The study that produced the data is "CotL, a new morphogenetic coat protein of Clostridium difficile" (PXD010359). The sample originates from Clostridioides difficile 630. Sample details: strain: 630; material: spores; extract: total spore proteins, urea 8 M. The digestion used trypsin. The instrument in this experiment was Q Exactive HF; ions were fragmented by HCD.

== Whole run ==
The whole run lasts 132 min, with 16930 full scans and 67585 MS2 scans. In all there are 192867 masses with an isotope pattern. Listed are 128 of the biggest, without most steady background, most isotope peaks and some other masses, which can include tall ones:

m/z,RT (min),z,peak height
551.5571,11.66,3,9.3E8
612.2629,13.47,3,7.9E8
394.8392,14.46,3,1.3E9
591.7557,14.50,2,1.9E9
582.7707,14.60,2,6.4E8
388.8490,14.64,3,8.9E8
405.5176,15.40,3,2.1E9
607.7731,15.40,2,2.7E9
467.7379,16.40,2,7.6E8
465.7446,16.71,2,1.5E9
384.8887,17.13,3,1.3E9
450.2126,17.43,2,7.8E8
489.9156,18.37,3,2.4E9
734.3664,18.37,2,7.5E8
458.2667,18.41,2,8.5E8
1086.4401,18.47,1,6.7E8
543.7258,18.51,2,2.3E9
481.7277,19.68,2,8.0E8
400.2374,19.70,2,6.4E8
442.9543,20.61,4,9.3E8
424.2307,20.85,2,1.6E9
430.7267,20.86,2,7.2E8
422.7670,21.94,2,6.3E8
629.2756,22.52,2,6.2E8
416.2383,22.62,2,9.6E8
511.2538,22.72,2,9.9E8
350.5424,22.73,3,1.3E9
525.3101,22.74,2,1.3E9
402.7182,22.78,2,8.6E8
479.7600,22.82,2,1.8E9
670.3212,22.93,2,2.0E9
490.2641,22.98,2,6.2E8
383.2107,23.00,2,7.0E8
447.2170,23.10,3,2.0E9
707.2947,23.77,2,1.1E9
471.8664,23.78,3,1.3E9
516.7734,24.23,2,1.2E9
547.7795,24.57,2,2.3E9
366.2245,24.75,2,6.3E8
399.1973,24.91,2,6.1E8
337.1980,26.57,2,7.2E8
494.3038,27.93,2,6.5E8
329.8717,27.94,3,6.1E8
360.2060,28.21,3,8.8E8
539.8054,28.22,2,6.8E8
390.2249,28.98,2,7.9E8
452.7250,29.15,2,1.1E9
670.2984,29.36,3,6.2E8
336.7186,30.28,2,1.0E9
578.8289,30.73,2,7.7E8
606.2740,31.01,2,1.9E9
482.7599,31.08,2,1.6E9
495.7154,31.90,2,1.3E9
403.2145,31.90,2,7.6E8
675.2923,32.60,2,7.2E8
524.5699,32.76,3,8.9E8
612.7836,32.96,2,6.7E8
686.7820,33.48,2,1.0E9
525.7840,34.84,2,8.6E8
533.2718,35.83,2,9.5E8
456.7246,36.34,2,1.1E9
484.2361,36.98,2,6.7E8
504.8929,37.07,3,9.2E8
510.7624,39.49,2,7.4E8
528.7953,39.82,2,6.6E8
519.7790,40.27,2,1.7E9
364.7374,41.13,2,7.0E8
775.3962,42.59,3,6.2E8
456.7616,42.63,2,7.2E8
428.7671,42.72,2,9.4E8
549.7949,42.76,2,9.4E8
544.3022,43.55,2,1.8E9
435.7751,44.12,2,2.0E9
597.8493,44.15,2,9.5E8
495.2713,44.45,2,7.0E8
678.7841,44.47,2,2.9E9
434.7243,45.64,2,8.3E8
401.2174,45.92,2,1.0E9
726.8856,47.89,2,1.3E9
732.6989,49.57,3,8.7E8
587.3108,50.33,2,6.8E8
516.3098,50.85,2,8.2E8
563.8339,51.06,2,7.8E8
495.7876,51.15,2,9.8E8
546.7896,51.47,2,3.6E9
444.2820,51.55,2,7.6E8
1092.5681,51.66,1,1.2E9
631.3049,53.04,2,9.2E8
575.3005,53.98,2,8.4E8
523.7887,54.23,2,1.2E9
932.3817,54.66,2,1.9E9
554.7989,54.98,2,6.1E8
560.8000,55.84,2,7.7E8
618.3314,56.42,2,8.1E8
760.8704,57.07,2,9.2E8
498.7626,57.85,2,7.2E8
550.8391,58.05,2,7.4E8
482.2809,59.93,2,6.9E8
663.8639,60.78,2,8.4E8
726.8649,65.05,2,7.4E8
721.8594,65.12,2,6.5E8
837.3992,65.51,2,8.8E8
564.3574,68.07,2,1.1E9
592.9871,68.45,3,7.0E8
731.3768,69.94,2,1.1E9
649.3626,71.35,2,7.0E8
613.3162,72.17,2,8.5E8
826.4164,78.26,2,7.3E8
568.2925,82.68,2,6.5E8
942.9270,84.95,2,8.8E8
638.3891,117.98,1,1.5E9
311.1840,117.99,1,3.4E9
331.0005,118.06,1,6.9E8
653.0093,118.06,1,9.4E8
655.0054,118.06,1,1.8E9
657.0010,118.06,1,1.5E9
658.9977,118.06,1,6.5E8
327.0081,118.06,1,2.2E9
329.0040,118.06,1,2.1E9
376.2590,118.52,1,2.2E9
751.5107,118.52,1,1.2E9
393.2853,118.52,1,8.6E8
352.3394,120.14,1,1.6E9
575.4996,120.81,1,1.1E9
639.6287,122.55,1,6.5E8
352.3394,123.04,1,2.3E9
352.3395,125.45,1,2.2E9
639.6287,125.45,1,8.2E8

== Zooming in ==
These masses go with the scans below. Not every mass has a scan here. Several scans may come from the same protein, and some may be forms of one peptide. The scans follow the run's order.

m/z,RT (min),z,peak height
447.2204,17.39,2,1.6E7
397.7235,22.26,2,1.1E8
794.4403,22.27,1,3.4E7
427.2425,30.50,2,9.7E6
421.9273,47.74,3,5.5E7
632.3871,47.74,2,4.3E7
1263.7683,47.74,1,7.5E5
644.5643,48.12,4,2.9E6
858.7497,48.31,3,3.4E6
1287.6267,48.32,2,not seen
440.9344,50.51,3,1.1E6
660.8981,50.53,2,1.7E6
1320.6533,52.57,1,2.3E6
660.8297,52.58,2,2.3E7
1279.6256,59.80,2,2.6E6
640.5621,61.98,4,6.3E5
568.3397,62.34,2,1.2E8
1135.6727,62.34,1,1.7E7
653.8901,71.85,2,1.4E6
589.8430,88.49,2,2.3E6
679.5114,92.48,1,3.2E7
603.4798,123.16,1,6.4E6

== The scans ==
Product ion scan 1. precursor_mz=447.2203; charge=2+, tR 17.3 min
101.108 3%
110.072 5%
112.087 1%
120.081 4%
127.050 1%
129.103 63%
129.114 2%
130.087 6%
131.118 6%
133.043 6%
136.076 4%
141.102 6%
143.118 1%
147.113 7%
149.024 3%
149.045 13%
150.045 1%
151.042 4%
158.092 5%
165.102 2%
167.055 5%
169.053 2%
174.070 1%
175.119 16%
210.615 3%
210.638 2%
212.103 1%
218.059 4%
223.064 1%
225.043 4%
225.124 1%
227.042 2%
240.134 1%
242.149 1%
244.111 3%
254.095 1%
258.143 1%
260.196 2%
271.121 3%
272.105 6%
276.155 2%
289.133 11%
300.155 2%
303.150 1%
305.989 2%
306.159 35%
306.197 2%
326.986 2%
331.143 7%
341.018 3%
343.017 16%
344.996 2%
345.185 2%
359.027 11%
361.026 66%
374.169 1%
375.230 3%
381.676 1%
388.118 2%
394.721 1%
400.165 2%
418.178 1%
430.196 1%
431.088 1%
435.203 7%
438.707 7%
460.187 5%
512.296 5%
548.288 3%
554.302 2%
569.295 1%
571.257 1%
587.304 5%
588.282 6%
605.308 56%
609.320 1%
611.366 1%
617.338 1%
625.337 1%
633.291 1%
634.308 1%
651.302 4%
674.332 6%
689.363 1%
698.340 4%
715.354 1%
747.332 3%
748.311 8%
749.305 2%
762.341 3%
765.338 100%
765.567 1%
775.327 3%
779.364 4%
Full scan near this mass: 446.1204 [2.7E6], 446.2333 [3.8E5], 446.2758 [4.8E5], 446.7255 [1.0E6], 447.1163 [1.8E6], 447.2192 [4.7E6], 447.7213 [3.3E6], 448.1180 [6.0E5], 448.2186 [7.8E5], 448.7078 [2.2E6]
What each peak is: 175.119 -> y1; 306.159 -> y2; 435.203 -> y3; 548.288 -> y4; 605.308 -> y5; 765.338 -> y6; 289.133 -> b2; 588.282 -> b5; 158.092 -> y1-NH3; 418.178 -> y3-NH3; 747.332 -> y6-H2O; 748.311 -> y6-NH3; 374.169 -> y6-H2O++; 271.121 -> b2-H2O; 272.105 -> b2-NH3; 571.257 -> b5-NH3; 101.108 -> a1; 438.707 -> precursor-NH3++; 218.059 -> C(+57.02)G internal; 300.155 -> GIE internal; 331.143 -> C(+57.02)GI internal; 460.187 -> C(+57.02)GIE internal; 112.087 -> imm. R-NH3; 129.114 -> imm. R; 133.043 -> imm. C(cam)
Suggested sequence: KC(+57.02)GIEMR 99%
Protein: Cell surface protein (NCTC13307_02391, A0A381IAG4)

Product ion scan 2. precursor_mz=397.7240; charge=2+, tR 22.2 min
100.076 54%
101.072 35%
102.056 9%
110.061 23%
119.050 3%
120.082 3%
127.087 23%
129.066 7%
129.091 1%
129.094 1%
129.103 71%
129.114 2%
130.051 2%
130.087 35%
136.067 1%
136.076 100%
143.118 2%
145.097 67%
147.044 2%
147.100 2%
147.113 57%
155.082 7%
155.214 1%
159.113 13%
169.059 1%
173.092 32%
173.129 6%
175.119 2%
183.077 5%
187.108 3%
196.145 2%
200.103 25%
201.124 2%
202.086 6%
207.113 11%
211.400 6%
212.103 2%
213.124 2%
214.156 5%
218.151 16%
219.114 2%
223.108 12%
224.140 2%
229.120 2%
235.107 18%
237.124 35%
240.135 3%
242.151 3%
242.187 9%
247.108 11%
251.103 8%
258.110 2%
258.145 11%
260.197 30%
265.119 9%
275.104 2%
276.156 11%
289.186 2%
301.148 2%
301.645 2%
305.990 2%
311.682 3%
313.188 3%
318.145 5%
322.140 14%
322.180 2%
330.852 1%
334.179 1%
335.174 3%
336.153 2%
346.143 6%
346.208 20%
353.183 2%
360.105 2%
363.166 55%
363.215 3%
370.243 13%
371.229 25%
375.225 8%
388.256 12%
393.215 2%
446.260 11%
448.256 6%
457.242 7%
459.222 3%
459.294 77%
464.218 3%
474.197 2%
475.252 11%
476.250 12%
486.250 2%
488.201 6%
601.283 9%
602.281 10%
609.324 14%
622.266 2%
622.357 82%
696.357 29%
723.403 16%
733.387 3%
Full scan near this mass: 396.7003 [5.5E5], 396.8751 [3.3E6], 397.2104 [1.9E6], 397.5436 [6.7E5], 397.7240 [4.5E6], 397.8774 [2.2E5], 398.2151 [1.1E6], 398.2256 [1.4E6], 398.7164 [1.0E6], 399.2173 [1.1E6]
What each peak is: 147.113 -> y1; 260.197 -> y2; 388.256 -> y3; 459.294 -> y4; 622.357 -> y5; 311.682 -> y5++; 723.403 -> y6; 173.092 -> b2; 336.153 -> b3; 129.103 -> y1-H2O; 130.087 -> y1-NH3; 370.243 -> y3-H2O; 371.229 -> y3-NH3; 155.082 -> b2-H2O; 318.145 -> b3-H2O; 145.097 -> a2; 200.103 -> AQ internal; 207.113 -> YA-CO internal; 214.156 -> QI-CO internal; 235.107 -> YA internal; 237.124 -> TY-CO internal; 242.151 -> QI internal; 247.108 -> TY-H2O internal; 265.119 -> TY internal; 313.188 -> AQI internal; 363.166 -> YAQ internal; 464.218 -> TYAQ internal; 476.250 -> YAQI internal; 101.072 -> imm. Q; 136.076 -> imm. Y
Suggested sequence: ATYAQIK 99%
Protein: Cell surface protein (NCTC13307_02391, A0A381IAG4)
Probably mixed in: IKEDDIEGAAK, 3+, precursor 396.88. Ions: 218.151 -> y2; 242.187 -> b2; 289.186 -> y3; 346.208 -> y4; 475.252 -> y5; 601.283 -> b5

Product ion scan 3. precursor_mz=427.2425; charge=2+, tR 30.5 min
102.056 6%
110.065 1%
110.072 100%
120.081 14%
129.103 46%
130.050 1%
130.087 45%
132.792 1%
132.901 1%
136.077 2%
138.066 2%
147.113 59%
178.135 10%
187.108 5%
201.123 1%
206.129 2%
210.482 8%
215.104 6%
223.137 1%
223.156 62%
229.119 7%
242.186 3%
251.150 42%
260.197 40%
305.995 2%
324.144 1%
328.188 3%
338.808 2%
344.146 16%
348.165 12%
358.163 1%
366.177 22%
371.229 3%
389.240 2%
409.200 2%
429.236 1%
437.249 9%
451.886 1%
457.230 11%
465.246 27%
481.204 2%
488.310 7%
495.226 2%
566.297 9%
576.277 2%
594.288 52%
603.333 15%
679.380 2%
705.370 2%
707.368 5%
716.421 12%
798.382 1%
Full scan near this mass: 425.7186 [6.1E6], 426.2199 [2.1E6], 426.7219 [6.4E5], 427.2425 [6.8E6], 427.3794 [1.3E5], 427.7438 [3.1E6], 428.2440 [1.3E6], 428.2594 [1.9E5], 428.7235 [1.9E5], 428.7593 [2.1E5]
What each peak is: 147.113 -> y1; 260.197 -> y2; 389.240 -> y3; 488.310 -> y4; 603.333 -> y5; 716.421 -> y6; 251.150 -> b2; 366.177 -> b3; 465.246 -> b4; 594.288 -> b5; 707.368 -> b6; 129.103 -> y1-H2O; 130.087 -> y1-NH3; 242.186 -> y2-H2O; 371.229 -> y3-H2O; 348.165 -> b3-H2O; 576.277 -> b5-H2O; 223.156 -> a2; 437.249 -> a4; 566.297 -> a5; 679.380 -> a6; 187.108 -> DV-CO internal; 201.123 -> ID-CO internal; 215.104 -> DV internal; 229.119 -> ID internal; 328.188 -> IDV internal; 344.146 -> DVE internal; 457.230 -> IDVE internal; 102.056 -> imm. E; 110.072 -> imm. H
Suggested sequence: HIDVEIK 99%
Protein: Cell surface protein (NCTC13307_02391, A0A381IAG4)

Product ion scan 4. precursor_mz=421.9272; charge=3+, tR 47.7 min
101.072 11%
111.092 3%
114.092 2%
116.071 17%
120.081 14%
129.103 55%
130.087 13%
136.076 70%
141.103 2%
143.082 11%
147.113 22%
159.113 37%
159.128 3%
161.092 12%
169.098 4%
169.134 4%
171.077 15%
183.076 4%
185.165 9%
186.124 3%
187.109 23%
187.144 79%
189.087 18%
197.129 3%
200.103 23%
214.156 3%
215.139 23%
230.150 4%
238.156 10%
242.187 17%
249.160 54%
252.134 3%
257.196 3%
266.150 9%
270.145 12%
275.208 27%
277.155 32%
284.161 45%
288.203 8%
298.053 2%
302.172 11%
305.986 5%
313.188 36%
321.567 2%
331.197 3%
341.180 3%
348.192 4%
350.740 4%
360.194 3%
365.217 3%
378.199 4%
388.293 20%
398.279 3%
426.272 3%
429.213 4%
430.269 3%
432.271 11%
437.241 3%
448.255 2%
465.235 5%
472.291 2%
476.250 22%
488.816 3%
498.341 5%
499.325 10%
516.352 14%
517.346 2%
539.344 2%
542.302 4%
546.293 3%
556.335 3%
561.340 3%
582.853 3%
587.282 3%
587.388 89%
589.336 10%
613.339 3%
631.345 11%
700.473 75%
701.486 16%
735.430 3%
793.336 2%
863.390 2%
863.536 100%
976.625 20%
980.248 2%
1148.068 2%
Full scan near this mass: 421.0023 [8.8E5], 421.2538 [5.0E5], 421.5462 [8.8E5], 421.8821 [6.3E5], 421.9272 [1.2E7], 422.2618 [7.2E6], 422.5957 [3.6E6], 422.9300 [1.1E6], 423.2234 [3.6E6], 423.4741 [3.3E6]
What each peak is: 147.113 -> y1; 275.208 -> y2; 388.293 -> y3; 516.352 -> y4; 587.388 -> y5; 700.473 -> y6; 350.740 -> y6++; 863.536 -> y7; 432.271 -> y7++; 976.625 -> y8; 488.816 -> y8++; 539.344 -> y9++; 582.853 -> y10++; 187.109 -> b2; 129.103 -> y1-H2O; 130.087 -> y1-NH3; 257.196 -> y2-H2O; 498.341 -> y4-H2O; 499.325 -> y4-NH3; 169.098 -> b2-H2O; 270.145 -> b3-H2O; 546.293 -> b5-H2O; 159.113 -> a2; 161.092 -> ST-CO internal; 171.077 -> ST-H2O internal; 187.144 -> TL-CO internal; 189.087 -> ST internal; 197.129 -> TL-H2O internal; 200.103 -> AQ internal; 215.139 -> TL internal; 242.187 -> IK internal; 249.160 -> LY-CO internal; 277.155 -> LY internal; 284.161 -> STL-H2O internal; 302.172 -> STL internal; 313.188 -> IAQ internal; 348.192 -> YIA internal; 426.272 -> IAQI internal; 465.235 -> STLY internal; 476.250 -> YIAQ internal; 101.072 -> imm. Q; 136.076 -> imm. Y
Suggested sequence: VSTLYIAQIKK 99%
Protein: Cell surface protein (NCTC13307_02391, A0A381IAG4)

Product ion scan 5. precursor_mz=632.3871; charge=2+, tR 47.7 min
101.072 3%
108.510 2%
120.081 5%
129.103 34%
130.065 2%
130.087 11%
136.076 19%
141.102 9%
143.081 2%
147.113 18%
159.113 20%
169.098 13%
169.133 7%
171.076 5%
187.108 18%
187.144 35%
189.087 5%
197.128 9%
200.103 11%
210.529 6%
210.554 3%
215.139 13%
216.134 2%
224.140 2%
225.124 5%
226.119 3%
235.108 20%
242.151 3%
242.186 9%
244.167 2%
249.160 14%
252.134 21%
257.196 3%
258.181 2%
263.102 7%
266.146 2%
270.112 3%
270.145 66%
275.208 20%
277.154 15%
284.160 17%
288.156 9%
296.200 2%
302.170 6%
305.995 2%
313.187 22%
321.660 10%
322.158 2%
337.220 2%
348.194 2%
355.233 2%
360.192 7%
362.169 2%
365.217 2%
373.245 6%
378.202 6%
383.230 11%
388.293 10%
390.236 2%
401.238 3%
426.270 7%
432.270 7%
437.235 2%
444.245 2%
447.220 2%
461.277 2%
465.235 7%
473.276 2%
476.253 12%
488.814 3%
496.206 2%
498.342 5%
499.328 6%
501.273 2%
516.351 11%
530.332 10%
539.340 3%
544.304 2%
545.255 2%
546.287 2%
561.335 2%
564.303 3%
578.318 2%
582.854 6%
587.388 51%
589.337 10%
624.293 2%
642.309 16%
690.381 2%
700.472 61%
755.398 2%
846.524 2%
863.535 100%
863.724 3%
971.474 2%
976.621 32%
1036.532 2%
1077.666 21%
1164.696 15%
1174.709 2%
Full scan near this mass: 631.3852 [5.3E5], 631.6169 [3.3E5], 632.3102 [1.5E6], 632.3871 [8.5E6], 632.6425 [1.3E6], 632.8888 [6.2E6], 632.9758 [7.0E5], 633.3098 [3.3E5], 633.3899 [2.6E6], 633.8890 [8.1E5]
The same neutral mass as scan 4, at another charge and at about the same time. The peaks in common include that scan's y5, y6, y7, y7++, y8, y8++, y9++ and y10++.
What each peak is: 147.113 -> y1; 275.208 -> y2; 388.293 -> y3; 516.351 -> y4; 587.388 -> y5; 700.472 -> y6; 863.535 -> y7; 432.270 -> y7++; 976.621 -> y8; 488.814 -> y8++; 1077.666 -> y9; 539.340 -> y9++; 1164.696 -> y10; 582.854 -> y10++; 187.108 -> b2; 288.156 -> b3; 401.238 -> b4; 564.303 -> b5; 129.103 -> y1-H2O; 130.087 -> y1-NH3; 257.196 -> y2-H2O; 258.181 -> y2-NH3; 498.342 -> y4-H2O; 499.328 -> y4-NH3; 530.332 -> y9-H2O++; 169.098 -> b2-H2O; 270.145 -> b3-H2O; 383.230 -> b4-H2O; 159.113 -> a2; 373.245 -> a4; 171.076 -> ST-H2O internal; 187.144 -> TL-CO internal; 189.087 -> ST internal; 197.128 -> TL-H2O internal; 200.103 -> AQ internal; 215.139 -> TL internal; 242.151 -> QI internal; 242.186 -> IK internal; 249.160 -> LY-CO internal; 277.154 -> LY internal; 284.160 -> STL-H2O internal; 302.170 -> STL internal; 313.187 -> IAQ internal; 348.194 -> YIA internal; 360.192 -> TLY-H2O internal; 378.202 -> TLY internal; 390.236 -> LYI internal; 426.270 -> IAQI internal; 461.277 -> LYIA internal; 465.235 -> STLY internal; 476.253 -> YIAQ internal; 101.072 -> imm. Q; 136.076 -> imm. Y
Suggested sequence: VSTLYIAQIKK 99%
Protein: Cell surface protein (NCTC13307_02391, A0A381IAG4)

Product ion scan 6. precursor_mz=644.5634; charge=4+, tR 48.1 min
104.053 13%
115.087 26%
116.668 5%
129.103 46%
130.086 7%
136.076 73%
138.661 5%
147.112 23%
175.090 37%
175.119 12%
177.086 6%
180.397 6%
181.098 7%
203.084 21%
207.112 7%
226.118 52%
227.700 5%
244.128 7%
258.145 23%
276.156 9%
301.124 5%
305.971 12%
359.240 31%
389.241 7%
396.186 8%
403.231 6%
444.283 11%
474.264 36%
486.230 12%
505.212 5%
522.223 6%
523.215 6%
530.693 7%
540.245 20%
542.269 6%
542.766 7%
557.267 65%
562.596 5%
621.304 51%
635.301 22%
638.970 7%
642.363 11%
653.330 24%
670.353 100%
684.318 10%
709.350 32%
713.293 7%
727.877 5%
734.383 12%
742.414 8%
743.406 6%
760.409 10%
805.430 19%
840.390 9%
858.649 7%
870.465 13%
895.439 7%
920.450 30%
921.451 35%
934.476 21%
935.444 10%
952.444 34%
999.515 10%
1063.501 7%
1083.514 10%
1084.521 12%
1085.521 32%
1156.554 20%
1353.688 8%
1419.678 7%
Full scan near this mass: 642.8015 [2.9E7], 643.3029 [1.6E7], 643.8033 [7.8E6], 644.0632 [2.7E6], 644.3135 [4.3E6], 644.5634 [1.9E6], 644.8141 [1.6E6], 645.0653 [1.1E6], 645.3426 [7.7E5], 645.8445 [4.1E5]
What each peak is: 175.119 -> y1; 359.240 -> y3; 474.264 -> y4; 621.304 -> y5; 734.383 -> y6; 805.430 -> y7; 934.476 -> y8; 1063.501 -> y9; 709.350 -> y12++; 952.444 -> y16++; 635.301 -> y16+++; 244.128 -> b2; 486.230 -> b4; 557.267 -> b5; 670.353 -> b6; 1156.554 -> b10; 870.465 -> y8-CH4SO; 999.515 -> y9-CH4SO; 920.450 -> y16-CH4SO++; 226.118 -> b2-H2O; 540.245 -> b5-NH3; 653.330 -> b6-NH3; 258.145 -> EK internal; 684.318 -> PEKEEA internal; 713.293 -> PQC(+57.02)TPE internal; 104.053 -> imm. M
Suggested sequence: KDNQAIPQC(+57.02)TPEKEEAIM(+15.99)DALR via the M+2 peak 99%
Protein: Cell surface protein (NCTC13307_02391, A0A381IAG4)

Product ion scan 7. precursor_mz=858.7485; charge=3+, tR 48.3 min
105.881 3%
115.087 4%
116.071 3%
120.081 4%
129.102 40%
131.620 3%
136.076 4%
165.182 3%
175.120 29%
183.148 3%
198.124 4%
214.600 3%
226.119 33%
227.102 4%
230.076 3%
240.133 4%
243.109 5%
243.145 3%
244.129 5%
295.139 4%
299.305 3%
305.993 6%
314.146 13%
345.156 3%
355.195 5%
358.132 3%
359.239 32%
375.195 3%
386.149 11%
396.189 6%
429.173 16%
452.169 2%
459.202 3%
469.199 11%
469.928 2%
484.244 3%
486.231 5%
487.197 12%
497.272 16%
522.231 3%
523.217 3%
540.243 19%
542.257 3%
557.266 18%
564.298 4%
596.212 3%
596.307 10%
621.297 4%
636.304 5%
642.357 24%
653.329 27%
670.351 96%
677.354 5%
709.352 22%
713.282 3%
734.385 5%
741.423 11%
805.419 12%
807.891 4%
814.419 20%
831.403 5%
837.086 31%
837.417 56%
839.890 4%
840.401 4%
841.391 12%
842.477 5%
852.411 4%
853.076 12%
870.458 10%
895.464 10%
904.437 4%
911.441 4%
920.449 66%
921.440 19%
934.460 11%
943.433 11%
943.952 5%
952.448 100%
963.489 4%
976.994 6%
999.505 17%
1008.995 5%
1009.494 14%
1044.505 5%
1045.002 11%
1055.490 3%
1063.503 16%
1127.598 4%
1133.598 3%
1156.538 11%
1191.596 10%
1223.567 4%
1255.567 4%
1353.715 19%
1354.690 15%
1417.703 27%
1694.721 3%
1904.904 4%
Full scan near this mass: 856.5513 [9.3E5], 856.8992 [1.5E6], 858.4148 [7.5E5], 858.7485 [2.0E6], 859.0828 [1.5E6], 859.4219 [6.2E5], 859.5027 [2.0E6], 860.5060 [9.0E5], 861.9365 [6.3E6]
What each peak is: 175.120 -> y1; 359.239 -> y3; 621.297 -> y5; 734.385 -> y6; 805.419 -> y7; 934.460 -> y8; 1063.503 -> y9; 1191.596 -> y10; 596.307 -> y10++; 1417.703 -> y12; 709.352 -> y12++; 839.890 -> y14++; 952.448 -> y16++; 1008.995 -> y17++; 1044.505 -> y18++; 244.129 -> b2; 486.231 -> b4; 557.266 -> b5; 670.351 -> b6; 895.464 -> b8; 1055.490 -> b9; 1156.538 -> b10; 741.423 -> y7-CH4SO; 999.505 -> y9-CH4SO; 1127.598 -> y10-CH4SO; 677.354 -> y12-CH4SO++; 807.891 -> y14-CH4SO++; 920.449 -> y16-CH4SO++; 943.433 -> y16-H2O++; 976.994 -> y17-CH4SO++; 226.119 -> b2-H2O; 227.102 -> b2-NH3; 469.199 -> b4-NH3; 540.243 -> b5-NH3; 653.329 -> b6-NH3; 375.195 -> b7-H2O++; 642.357 -> a6; 837.086 -> precursor-CH4SO+++; 852.411 -> precursor-H2O+++; 230.076 -> DN internal; 243.109 -> NQ internal; 314.146 -> NQA internal; 355.195 -> PEK internal; 386.149 -> PQC(+57.02) internal; 429.173 -> DNQA internal; 487.197 -> PQC(+57.02)T internal; 837.417 -> precursor-CH4SO+++ isotope; 1009.494 -> y17++ isotope; 1045.002 -> y18++ isotope
Suggested sequence: KDNQAIPQC(+57.02)TPEKEEAIM(+15.99)DALR via the M+1 peak 99%
Protein: Cell surface protein (NCTC13307_02391, A0A381IAG4)

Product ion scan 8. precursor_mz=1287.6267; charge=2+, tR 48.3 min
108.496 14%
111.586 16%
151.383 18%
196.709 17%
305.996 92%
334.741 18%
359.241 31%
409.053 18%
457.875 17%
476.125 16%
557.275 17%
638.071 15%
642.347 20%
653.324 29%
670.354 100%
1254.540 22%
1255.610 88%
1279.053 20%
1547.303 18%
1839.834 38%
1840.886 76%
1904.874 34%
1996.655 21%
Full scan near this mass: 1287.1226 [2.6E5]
What each peak is: 359.241 -> y3; 557.275 -> b5; 670.354 -> b6; 1839.834 -> b16; 653.324 -> b6-NH3
Suggested sequence: KDNQAIPQC(+57.02)TPEKEEAIM(+15.99)DALR via the M+1 peak 55% or KDNQAIPQ(+0.98)C(+57.02)TPEKEEAIM(+15.99)DALR 5%
Protein: Cell surface protein (NCTC13307_02391, A0A381IAG4), if the peptide is right

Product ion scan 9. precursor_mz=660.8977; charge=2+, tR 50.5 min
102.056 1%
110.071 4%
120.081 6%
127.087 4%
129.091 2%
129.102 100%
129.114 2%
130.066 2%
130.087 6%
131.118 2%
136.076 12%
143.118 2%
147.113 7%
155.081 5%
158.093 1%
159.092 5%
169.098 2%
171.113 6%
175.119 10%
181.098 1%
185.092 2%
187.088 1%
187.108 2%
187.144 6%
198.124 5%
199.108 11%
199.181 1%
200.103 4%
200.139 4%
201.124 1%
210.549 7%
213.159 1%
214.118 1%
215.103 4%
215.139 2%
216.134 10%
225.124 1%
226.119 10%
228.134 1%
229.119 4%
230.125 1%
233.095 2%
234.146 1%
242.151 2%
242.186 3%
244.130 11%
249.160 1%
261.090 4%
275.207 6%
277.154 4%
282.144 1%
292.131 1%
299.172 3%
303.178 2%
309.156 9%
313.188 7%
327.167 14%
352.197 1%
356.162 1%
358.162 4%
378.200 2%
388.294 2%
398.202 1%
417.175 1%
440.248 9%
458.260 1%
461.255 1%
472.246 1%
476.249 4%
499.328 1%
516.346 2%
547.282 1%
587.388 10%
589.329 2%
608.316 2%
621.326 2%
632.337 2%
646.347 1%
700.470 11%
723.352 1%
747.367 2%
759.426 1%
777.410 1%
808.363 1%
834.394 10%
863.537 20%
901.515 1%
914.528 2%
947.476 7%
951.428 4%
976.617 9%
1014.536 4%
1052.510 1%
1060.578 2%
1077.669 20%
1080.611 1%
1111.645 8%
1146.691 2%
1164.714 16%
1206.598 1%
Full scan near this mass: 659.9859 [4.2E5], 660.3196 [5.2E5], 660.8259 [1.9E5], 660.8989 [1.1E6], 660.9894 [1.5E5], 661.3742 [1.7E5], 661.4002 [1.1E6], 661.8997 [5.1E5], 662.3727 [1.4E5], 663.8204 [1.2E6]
Relative to scan 4, this peptide measures about 57.02 Da heavier. Recurring here: scan 4's y1, y2, y3, y4, y5, y6, y7 and y8. Moved by the same mass: scan 4's b2 to 244.130.
What each peak is: 147.113 -> y1; 275.207 -> y2; 388.294 -> y3; 516.346 -> y4; 587.388 -> y5; 700.470 -> y6; 863.537 -> y7; 976.617 -> y8; 1077.669 -> y9; 1164.714 -> y10; 244.130 -> b2; 458.260 -> b4; 621.326 -> b5; 130.087 -> y1-NH3; 499.328 -> y4-NH3; 1146.691 -> y10-H2O; 226.119 -> b2-H2O; 327.167 -> b3-H2O; 440.248 -> b4-H2O; 129.102 -> a1; 216.134 -> a2; 187.144 -> TL-CO internal; 200.103 -> AQ internal; 215.139 -> TL internal; 242.151 -> QI internal; 242.186 -> IK internal; 249.160 -> LY-CO internal; 277.154 -> LY internal; 313.188 -> IAQ internal; 378.200 -> TLY internal; 476.249 -> YIAQ internal; 136.076 -> imm. Y
Suggested sequence: (+57.02)-VSTLYIAQIKK 85%
Protein: Cell surface protein (NCTC13307_02391, A0A381IAG4)

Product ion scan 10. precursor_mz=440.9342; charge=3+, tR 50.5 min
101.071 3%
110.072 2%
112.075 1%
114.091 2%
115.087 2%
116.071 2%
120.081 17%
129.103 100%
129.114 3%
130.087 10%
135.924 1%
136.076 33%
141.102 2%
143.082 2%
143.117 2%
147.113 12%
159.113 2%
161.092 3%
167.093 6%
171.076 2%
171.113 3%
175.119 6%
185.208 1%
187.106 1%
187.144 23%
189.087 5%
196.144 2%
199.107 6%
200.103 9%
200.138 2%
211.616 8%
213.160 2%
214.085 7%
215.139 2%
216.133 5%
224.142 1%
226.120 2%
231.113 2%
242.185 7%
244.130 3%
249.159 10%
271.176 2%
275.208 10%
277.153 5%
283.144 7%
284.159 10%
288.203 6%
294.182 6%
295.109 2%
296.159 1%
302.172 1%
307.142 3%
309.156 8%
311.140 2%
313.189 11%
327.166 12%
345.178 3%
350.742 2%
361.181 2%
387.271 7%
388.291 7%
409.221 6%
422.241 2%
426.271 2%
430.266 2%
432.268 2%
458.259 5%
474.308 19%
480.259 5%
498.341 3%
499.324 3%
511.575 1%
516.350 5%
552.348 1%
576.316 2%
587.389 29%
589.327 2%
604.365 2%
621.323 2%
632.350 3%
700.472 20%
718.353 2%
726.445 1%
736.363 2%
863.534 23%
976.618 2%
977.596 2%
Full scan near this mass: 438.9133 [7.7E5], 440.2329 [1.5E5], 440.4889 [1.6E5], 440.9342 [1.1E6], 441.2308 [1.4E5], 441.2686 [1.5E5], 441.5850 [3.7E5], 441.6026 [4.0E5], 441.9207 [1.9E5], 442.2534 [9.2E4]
Same neutral mass as scan 9, at another charge and at about the same time. The peaks in common include that scan's y1, y2, y3, y4, y5, y6, y7 and y8.
What each peak is: 147.113 -> y1; 275.208 -> y2; 388.291 -> y3; 516.350 -> y4; 587.389 -> y5; 700.472 -> y6; 350.742 -> y6++; 863.534 -> y7; 432.268 -> y7++; 976.618 -> y8; 244.130 -> b2; 345.178 -> b3; 458.259 -> b4; 621.323 -> b5; 130.087 -> y1-NH3; 498.341 -> y4-H2O; 499.324 -> y4-NH3; 226.120 -> b2-H2O; 327.166 -> b3-H2O; 129.103 -> a1; 216.133 -> a2; 430.266 -> a4; 161.092 -> ST-CO internal; 171.076 -> ST-H2O internal; 187.144 -> TL-CO internal; 189.087 -> ST internal; 200.103 -> AQ internal; 215.139 -> TL internal; 242.185 -> IK internal; 249.159 -> LY-CO internal; 277.153 -> LY internal; 284.159 -> STL-H2O internal; 302.172 -> STL internal; 313.189 -> IAQ internal; 426.271 -> IAQI internal; 101.071 -> imm. Q; 136.076 -> imm. Y
Suggested sequence: (+57.02)-VSTLYIAQIKK 70%
Protein: Cell surface protein (NCTC13307_02391, A0A381IAG4), if the peptide is right

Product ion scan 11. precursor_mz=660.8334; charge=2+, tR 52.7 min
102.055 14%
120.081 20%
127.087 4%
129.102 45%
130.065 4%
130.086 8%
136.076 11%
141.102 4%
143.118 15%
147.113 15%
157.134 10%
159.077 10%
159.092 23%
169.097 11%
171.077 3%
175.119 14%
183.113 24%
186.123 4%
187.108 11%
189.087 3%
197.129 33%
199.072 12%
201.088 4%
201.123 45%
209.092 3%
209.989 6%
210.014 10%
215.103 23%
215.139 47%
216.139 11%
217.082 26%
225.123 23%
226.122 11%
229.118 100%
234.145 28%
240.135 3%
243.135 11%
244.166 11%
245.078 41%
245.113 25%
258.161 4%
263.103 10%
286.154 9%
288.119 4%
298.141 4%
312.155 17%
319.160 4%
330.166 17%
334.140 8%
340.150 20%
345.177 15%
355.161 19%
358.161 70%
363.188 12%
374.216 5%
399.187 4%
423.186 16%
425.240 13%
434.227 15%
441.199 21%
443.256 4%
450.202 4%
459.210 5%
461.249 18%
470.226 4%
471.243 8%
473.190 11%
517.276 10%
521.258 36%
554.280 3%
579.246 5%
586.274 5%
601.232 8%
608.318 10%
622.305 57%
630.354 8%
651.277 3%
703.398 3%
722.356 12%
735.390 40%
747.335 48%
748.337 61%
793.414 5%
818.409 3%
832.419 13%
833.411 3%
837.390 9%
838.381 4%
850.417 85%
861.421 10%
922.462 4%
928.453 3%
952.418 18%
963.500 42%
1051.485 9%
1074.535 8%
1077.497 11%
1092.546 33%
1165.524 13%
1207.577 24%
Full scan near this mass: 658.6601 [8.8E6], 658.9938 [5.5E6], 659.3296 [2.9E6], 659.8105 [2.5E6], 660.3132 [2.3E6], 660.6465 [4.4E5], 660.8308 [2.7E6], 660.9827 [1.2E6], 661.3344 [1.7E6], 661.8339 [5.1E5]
What each peak is: 147.113 -> y1; 234.145 -> y2; 363.188 -> y3; 434.227 -> y4; 521.258 -> y5; 622.305 -> y6; 735.390 -> y7; 850.417 -> y8; 963.500 -> y9; 1092.546 -> y10; 1207.577 -> y11; 229.118 -> b2; 358.161 -> b3; 471.243 -> b4; 586.274 -> b5; 129.102 -> y1-H2O; 130.086 -> y1-NH3; 345.177 -> y3-H2O; 1074.535 -> y10-H2O; 340.150 -> b3-H2O; 201.123 -> a2; 330.166 -> a3; 159.077 -> SA internal; 171.077 -> TS-H2O internal; 189.087 -> TS internal; 197.129 -> LT-H2O internal; 199.072 -> ES-H2O internal; 201.088 -> AE internal; 215.139 -> LT internal; 217.082 -> ES internal; 225.123 -> EL-H2O internal; 243.135 -> EL internal; 245.078 -> DE internal; 288.119 -> SAE internal; 473.190 -> DELD internal; 102.055 -> imm. E
Suggested sequence: LDELDLTSAESK 90%
Protein: Cell surface protein (NCTC13307_02391, A0A381IAG4)

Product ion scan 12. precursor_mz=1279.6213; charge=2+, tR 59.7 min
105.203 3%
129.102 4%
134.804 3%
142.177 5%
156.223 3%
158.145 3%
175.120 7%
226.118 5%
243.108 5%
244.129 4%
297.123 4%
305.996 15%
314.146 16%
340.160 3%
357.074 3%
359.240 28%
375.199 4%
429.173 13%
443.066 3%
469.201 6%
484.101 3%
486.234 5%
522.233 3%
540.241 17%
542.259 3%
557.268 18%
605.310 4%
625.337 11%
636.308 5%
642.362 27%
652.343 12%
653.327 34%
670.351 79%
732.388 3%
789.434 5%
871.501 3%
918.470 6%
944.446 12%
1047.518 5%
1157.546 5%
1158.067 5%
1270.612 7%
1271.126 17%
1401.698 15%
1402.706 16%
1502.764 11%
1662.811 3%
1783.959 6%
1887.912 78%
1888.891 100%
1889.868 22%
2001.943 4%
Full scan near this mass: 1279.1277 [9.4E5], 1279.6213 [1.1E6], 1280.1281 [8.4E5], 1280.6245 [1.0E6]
What each peak is: 175.120 -> y1; 359.240 -> y3; 605.310 -> y5; 789.434 -> y7; 918.470 -> y8; 1047.518 -> y9; 1401.698 -> y12; 1502.764 -> y13; 1662.811 -> y14; 1887.912 -> y16; 944.446 -> y16++; 1157.546 -> y20++; 244.129 -> b2; 486.234 -> b4; 557.268 -> b5; 670.351 -> b6; 226.118 -> b2-H2O; 340.160 -> b3-H2O; 469.201 -> b4-NH3; 540.241 -> b5-NH3; 652.343 -> b6-H2O; 653.327 -> b6-NH3; 642.362 -> a6; 1270.612 -> precursor-NH3++; 243.108 -> NQ internal; 314.146 -> NQA internal; 429.173 -> DNQA internal; 1402.706 -> y12 isotope
Suggested sequence: KDNQAIPQC(+57.02)TPEKEEAIMDALR via the M+1 peak 95%
Protein: Cell surface protein (NCTC13307_02391, A0A381IAG4)

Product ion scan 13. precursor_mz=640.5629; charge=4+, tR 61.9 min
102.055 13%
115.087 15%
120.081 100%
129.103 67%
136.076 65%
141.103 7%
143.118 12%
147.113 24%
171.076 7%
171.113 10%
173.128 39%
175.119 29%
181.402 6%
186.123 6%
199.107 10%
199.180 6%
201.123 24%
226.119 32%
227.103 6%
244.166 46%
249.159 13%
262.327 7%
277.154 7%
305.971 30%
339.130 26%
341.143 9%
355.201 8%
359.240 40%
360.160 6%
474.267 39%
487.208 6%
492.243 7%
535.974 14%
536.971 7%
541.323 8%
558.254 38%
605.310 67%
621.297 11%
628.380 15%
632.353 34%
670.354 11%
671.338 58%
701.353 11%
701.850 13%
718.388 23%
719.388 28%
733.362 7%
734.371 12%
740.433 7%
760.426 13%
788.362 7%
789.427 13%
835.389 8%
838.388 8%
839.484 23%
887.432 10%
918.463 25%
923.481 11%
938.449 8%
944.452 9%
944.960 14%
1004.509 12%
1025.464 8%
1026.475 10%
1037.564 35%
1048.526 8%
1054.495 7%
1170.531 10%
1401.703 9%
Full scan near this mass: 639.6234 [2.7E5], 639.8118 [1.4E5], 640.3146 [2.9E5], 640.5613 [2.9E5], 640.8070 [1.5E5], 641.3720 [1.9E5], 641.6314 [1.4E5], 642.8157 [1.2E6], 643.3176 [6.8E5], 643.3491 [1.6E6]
What each peak is: 175.119 -> y1; 359.240 -> y3; 474.267 -> y4; 605.310 -> y5; 718.388 -> y6; 789.427 -> y7; 918.463 -> y8; 1401.703 -> y12; 701.353 -> y12++; 944.452 -> y16++; 487.208 -> b4; 558.254 -> b5; 671.338 -> b6; 226.119 -> b2-H2O; 227.103 -> b2-NH3; 341.143 -> b3-H2O; 171.076 -> b3-H2O++; 360.160 -> IMD internal; 102.055 -> imm. E; 701.850 -> y12++ isotope; 719.388 -> y6 isotope; 944.960 -> y16++ isotope
Suggested sequence: KDN(+0.98)QAIPQC(+57.02)TPEKEEAIMDALR via the M+1 peak 60% or KDNQ(+0.98)AIPQC(+57.02)TPEKEEAIMDALR via the M+1 peak 30%
Protein: Cell surface protein (NCTC13307_02391, A0A381IAG4)

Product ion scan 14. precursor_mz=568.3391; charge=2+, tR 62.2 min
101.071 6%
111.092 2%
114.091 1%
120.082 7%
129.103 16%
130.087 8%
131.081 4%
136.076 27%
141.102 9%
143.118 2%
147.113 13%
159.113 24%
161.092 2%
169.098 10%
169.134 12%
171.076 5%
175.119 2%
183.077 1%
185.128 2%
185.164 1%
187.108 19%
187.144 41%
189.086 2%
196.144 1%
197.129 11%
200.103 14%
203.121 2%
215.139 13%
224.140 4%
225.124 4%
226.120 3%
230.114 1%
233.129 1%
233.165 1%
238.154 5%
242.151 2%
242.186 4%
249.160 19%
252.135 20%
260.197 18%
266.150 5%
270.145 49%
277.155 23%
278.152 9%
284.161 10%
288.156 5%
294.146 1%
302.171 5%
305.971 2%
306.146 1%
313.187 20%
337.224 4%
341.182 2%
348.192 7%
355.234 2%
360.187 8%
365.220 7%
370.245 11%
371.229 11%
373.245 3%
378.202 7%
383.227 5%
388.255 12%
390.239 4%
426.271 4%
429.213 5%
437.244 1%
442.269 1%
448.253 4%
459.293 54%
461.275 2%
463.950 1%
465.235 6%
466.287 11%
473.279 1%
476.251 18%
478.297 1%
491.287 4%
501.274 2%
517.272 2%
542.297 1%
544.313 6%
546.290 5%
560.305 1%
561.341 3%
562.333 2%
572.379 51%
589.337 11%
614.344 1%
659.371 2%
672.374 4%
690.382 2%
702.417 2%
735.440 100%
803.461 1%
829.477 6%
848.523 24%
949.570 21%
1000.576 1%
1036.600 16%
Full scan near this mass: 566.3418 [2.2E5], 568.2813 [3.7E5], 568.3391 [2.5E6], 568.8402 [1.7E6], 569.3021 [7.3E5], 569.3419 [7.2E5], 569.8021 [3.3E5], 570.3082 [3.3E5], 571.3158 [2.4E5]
Against scan 5, this peptide measures about 128.10 Da lighter. Shared peaks include scan 5's b2, b3 and y1. Moved by the same mass: scan 5's y3 to 260.197 (y2 here), y4 to 388.255 (y3 here), y5 to 459.293 (y4 here), y6 to 572.379 (y5 here), y7 to 735.440 (y6 here).
What each peak is: 147.113 -> y1; 260.197 -> y2; 388.255 -> y3; 459.293 -> y4; 572.379 -> y5; 735.440 -> y6; 848.523 -> y7; 949.570 -> y8; 1036.600 -> y9; 187.108 -> b2; 288.156 -> b3; 129.103 -> y1-H2O; 130.087 -> y1-NH3; 242.186 -> y2-H2O; 370.245 -> y3-H2O; 371.229 -> y3-NH3; 442.269 -> y4-NH3; 466.287 -> y8-H2O++; 169.098 -> b2-H2O; 270.145 -> b3-H2O; 383.227 -> b4-H2O; 546.290 -> b5-H2O; 659.371 -> b6-H2O; 159.113 -> a2; 161.092 -> ST-CO internal; 171.076 -> ST-H2O internal; 185.128 -> IA internal; 187.144 -> TL-CO internal; 189.086 -> ST internal; 197.129 -> TL-H2O internal; 200.103 -> AQ internal; 215.139 -> TL internal; 242.151 -> QI internal; 249.160 -> LY-CO internal; 277.155 -> LY internal; 284.161 -> STL-H2O internal; 302.171 -> STL internal; 313.187 -> IAQ internal; 348.192 -> YIA internal; 378.202 -> TLY internal; 390.239 -> LYI internal; 426.271 -> IAQI internal; 461.275 -> LYIA internal; 465.235 -> STLY internal; 476.251 -> YIAQ internal; 491.287 -> TLYI internal; 101.071 -> imm. Q; 136.076 -> imm. Y
Suggested sequence: VSTLYIAQIK 99%
Protein: Cell surface protein (NCTC13307_02391, A0A381IAG4)

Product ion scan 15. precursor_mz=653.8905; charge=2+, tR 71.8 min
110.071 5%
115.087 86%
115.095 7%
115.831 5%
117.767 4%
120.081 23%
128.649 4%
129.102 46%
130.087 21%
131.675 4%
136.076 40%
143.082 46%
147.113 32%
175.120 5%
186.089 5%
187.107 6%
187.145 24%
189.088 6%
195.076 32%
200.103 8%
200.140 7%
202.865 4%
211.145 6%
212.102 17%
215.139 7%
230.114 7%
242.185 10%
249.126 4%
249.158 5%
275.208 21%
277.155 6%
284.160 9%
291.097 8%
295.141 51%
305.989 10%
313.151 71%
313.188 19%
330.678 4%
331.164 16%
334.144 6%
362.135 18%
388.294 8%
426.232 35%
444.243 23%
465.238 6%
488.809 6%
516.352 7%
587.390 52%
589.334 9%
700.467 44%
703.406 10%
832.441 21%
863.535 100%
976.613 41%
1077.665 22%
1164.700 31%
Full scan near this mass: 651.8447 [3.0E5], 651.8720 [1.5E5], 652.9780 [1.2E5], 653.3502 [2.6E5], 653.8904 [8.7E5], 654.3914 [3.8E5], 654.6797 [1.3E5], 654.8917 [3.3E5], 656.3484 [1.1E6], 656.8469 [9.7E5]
Relative to scan 9, the neutral mass is about 14.01 Da lighter. The peaks in common include that scan's y3, y4, y5, y6, y7, y8, y9 and y10. Shifted by that mass: that scan's b2 to 230.114, b4 to 444.243.
What each peak is: 147.113 -> y1; 275.208 -> y2; 388.294 -> y3; 516.352 -> y4; 587.390 -> y5; 700.467 -> y6; 863.535 -> y7; 976.613 -> y8; 488.809 -> y8++; 1077.665 -> y9; 1164.700 -> y10; 143.082 -> b1; 230.114 -> b2; 331.164 -> b3; 444.243 -> b4; 129.102 -> y1-H2O; 130.087 -> y1-NH3; 212.102 -> b2-H2O; 313.151 -> b3-H2O; 426.232 -> b4-H2O; 115.087 -> a1; 187.145 -> TL-CO internal; 189.088 -> ST internal; 200.103 -> AQ internal; 215.139 -> TL internal; 242.185 -> IK internal; 249.158 -> LY-CO internal; 277.155 -> LY internal; 313.188 -> IAQ internal; 465.238 -> STLY internal; 136.076 -> imm. Y
Suggested sequence: (+43.01)-VSTLYIAQIKK 90%
Protein: Cell surface protein (NCTC13307_02391, A0A381IAG4)

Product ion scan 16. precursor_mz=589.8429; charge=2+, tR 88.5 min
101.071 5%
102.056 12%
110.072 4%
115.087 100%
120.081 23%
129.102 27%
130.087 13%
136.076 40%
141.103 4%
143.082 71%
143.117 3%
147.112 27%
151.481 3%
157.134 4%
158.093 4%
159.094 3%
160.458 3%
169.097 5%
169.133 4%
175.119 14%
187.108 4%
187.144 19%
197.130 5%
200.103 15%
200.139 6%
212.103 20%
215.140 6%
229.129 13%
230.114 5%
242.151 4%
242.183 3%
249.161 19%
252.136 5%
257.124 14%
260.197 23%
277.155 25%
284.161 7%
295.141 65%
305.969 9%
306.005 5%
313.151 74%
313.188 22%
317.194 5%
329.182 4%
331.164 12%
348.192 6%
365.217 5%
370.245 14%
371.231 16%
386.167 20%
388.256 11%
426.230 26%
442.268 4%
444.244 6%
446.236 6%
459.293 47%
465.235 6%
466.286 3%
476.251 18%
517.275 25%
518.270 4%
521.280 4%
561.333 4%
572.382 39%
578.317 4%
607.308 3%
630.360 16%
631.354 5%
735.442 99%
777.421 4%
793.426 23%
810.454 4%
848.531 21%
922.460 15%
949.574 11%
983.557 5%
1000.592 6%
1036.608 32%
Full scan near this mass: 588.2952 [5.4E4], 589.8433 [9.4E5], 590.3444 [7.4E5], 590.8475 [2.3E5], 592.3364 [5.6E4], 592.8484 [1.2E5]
Relative to scan 14, this peptide measures about 43.01 Da heavier. The peaks in common include scan 14's y2, y3, y4, y5, y6, y7, y8 and y9. Shifted by that mass: scan 14's b2 to 230.114, b3 to 331.164.
What each peak is: 147.112 -> y1; 260.197 -> y2; 388.256 -> y3; 459.293 -> y4; 572.382 -> y5; 735.442 -> y6; 848.531 -> y7; 949.574 -> y8; 1036.608 -> y9; 143.082 -> b1; 230.114 -> b2; 331.164 -> b3; 444.244 -> b4; 607.308 -> b5; 129.102 -> y1-H2O; 130.087 -> y1-NH3; 370.245 -> y3-H2O; 371.231 -> y3-NH3; 442.268 -> y4-NH3; 466.286 -> y8-H2O++; 212.103 -> b2-H2O; 313.151 -> b3-H2O; 426.230 -> b4-H2O; 115.087 -> a1; 187.144 -> TL-CO internal; 197.130 -> TL-H2O internal; 200.103 -> AQ internal; 215.140 -> TL internal; 242.151 -> QI internal; 249.161 -> LY-CO internal; 277.155 -> LY internal; 313.188 -> IAQ internal; 348.192 -> YIA internal; 465.235 -> STLY internal; 476.251 -> YIAQ internal; 101.071 -> imm. Q; 136.076 -> imm. Y
Suggested sequence: (+43.01)-VSTLYIAQIK 90%
Protein: Cell surface protein (NCTC13307_02391, A0A381IAG4)

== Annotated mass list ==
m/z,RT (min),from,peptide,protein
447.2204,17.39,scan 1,KC(+57.02)GIEMR,Cell surface protein (A0A381IAG4)
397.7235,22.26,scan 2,ATYAQIK,Cell surface protein (A0A381IAG4)
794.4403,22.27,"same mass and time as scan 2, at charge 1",ATYAQIK,Cell surface protein (A0A381IAG4)
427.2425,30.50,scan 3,HIDVEIK,Cell surface protein (A0A381IAG4)
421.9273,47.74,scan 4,VSTLYIAQIKK,Cell surface protein (A0A381IAG4)
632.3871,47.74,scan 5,VSTLYIAQIKK,Cell surface protein (A0A381IAG4)
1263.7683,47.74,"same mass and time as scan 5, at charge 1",VSTLYIAQIKK,Cell surface protein (A0A381IAG4)
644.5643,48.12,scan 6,KDNQAIPQC(+57.02)TPEKEEAIM(+15.99)DALR via the M+2 peak,Cell surface protein (A0A381IAG4)
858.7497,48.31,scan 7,KDNQAIPQC(+57.02)TPEKEEAIM(+15.99)DALR via the M+1 peak,Cell surface protein (A0A381IAG4)
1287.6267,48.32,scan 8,KDNQAIPQC(+57.02)TPEKEEAIM(+15.99)DALR via the M+1 peak (uncertain),"Cell surface protein (A0A381IAG4), if the peptide is right"
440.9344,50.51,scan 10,(+57.02)-VSTLYIAQIKK (uncertain),"Cell surface protein (A0A381IAG4), if the peptide is right"
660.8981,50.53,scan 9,(+57.02)-VSTLYIAQIKK,Cell surface protein (A0A381IAG4)
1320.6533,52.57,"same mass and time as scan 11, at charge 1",LDELDLTSAESK,Cell surface protein (A0A381IAG4)
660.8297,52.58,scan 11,LDELDLTSAESK,Cell surface protein (A0A381IAG4)
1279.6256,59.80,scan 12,KDNQAIPQC(+57.02)TPEKEEAIMDALR via the M+1 peak,Cell surface protein (A0A381IAG4)
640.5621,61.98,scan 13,KDN(+0.98)QAIPQC(+57.02)TPEKEEAIMDALR via the M+1 peak (uncertain),Cell surface protein (A0A381IAG4)
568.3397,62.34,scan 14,VSTLYIAQIK,Cell surface protein (A0A381IAG4)
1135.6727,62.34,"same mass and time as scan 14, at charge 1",VSTLYIAQIK,Cell surface protein (A0A381IAG4)
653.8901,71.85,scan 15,(+43.01)-VSTLYIAQIKK,Cell surface protein (A0A381IAG4)
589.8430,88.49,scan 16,(+43.01)-VSTLYIAQIK,Cell surface protein (A0A381IAG4)
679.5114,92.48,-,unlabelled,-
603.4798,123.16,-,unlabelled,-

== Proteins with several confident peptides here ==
- Scans 1, 2, 3, 4, 5, 6, 7, 9, 11, 12, 13, 14, 15 and 16: 7 peptides of Cell surface protein (NCTC13307_02391, A0A381IAG4). These scans cover residues 426-451, 462-479 and 487-508 of its 513 residues. Scans 8 and 10 may belong here too.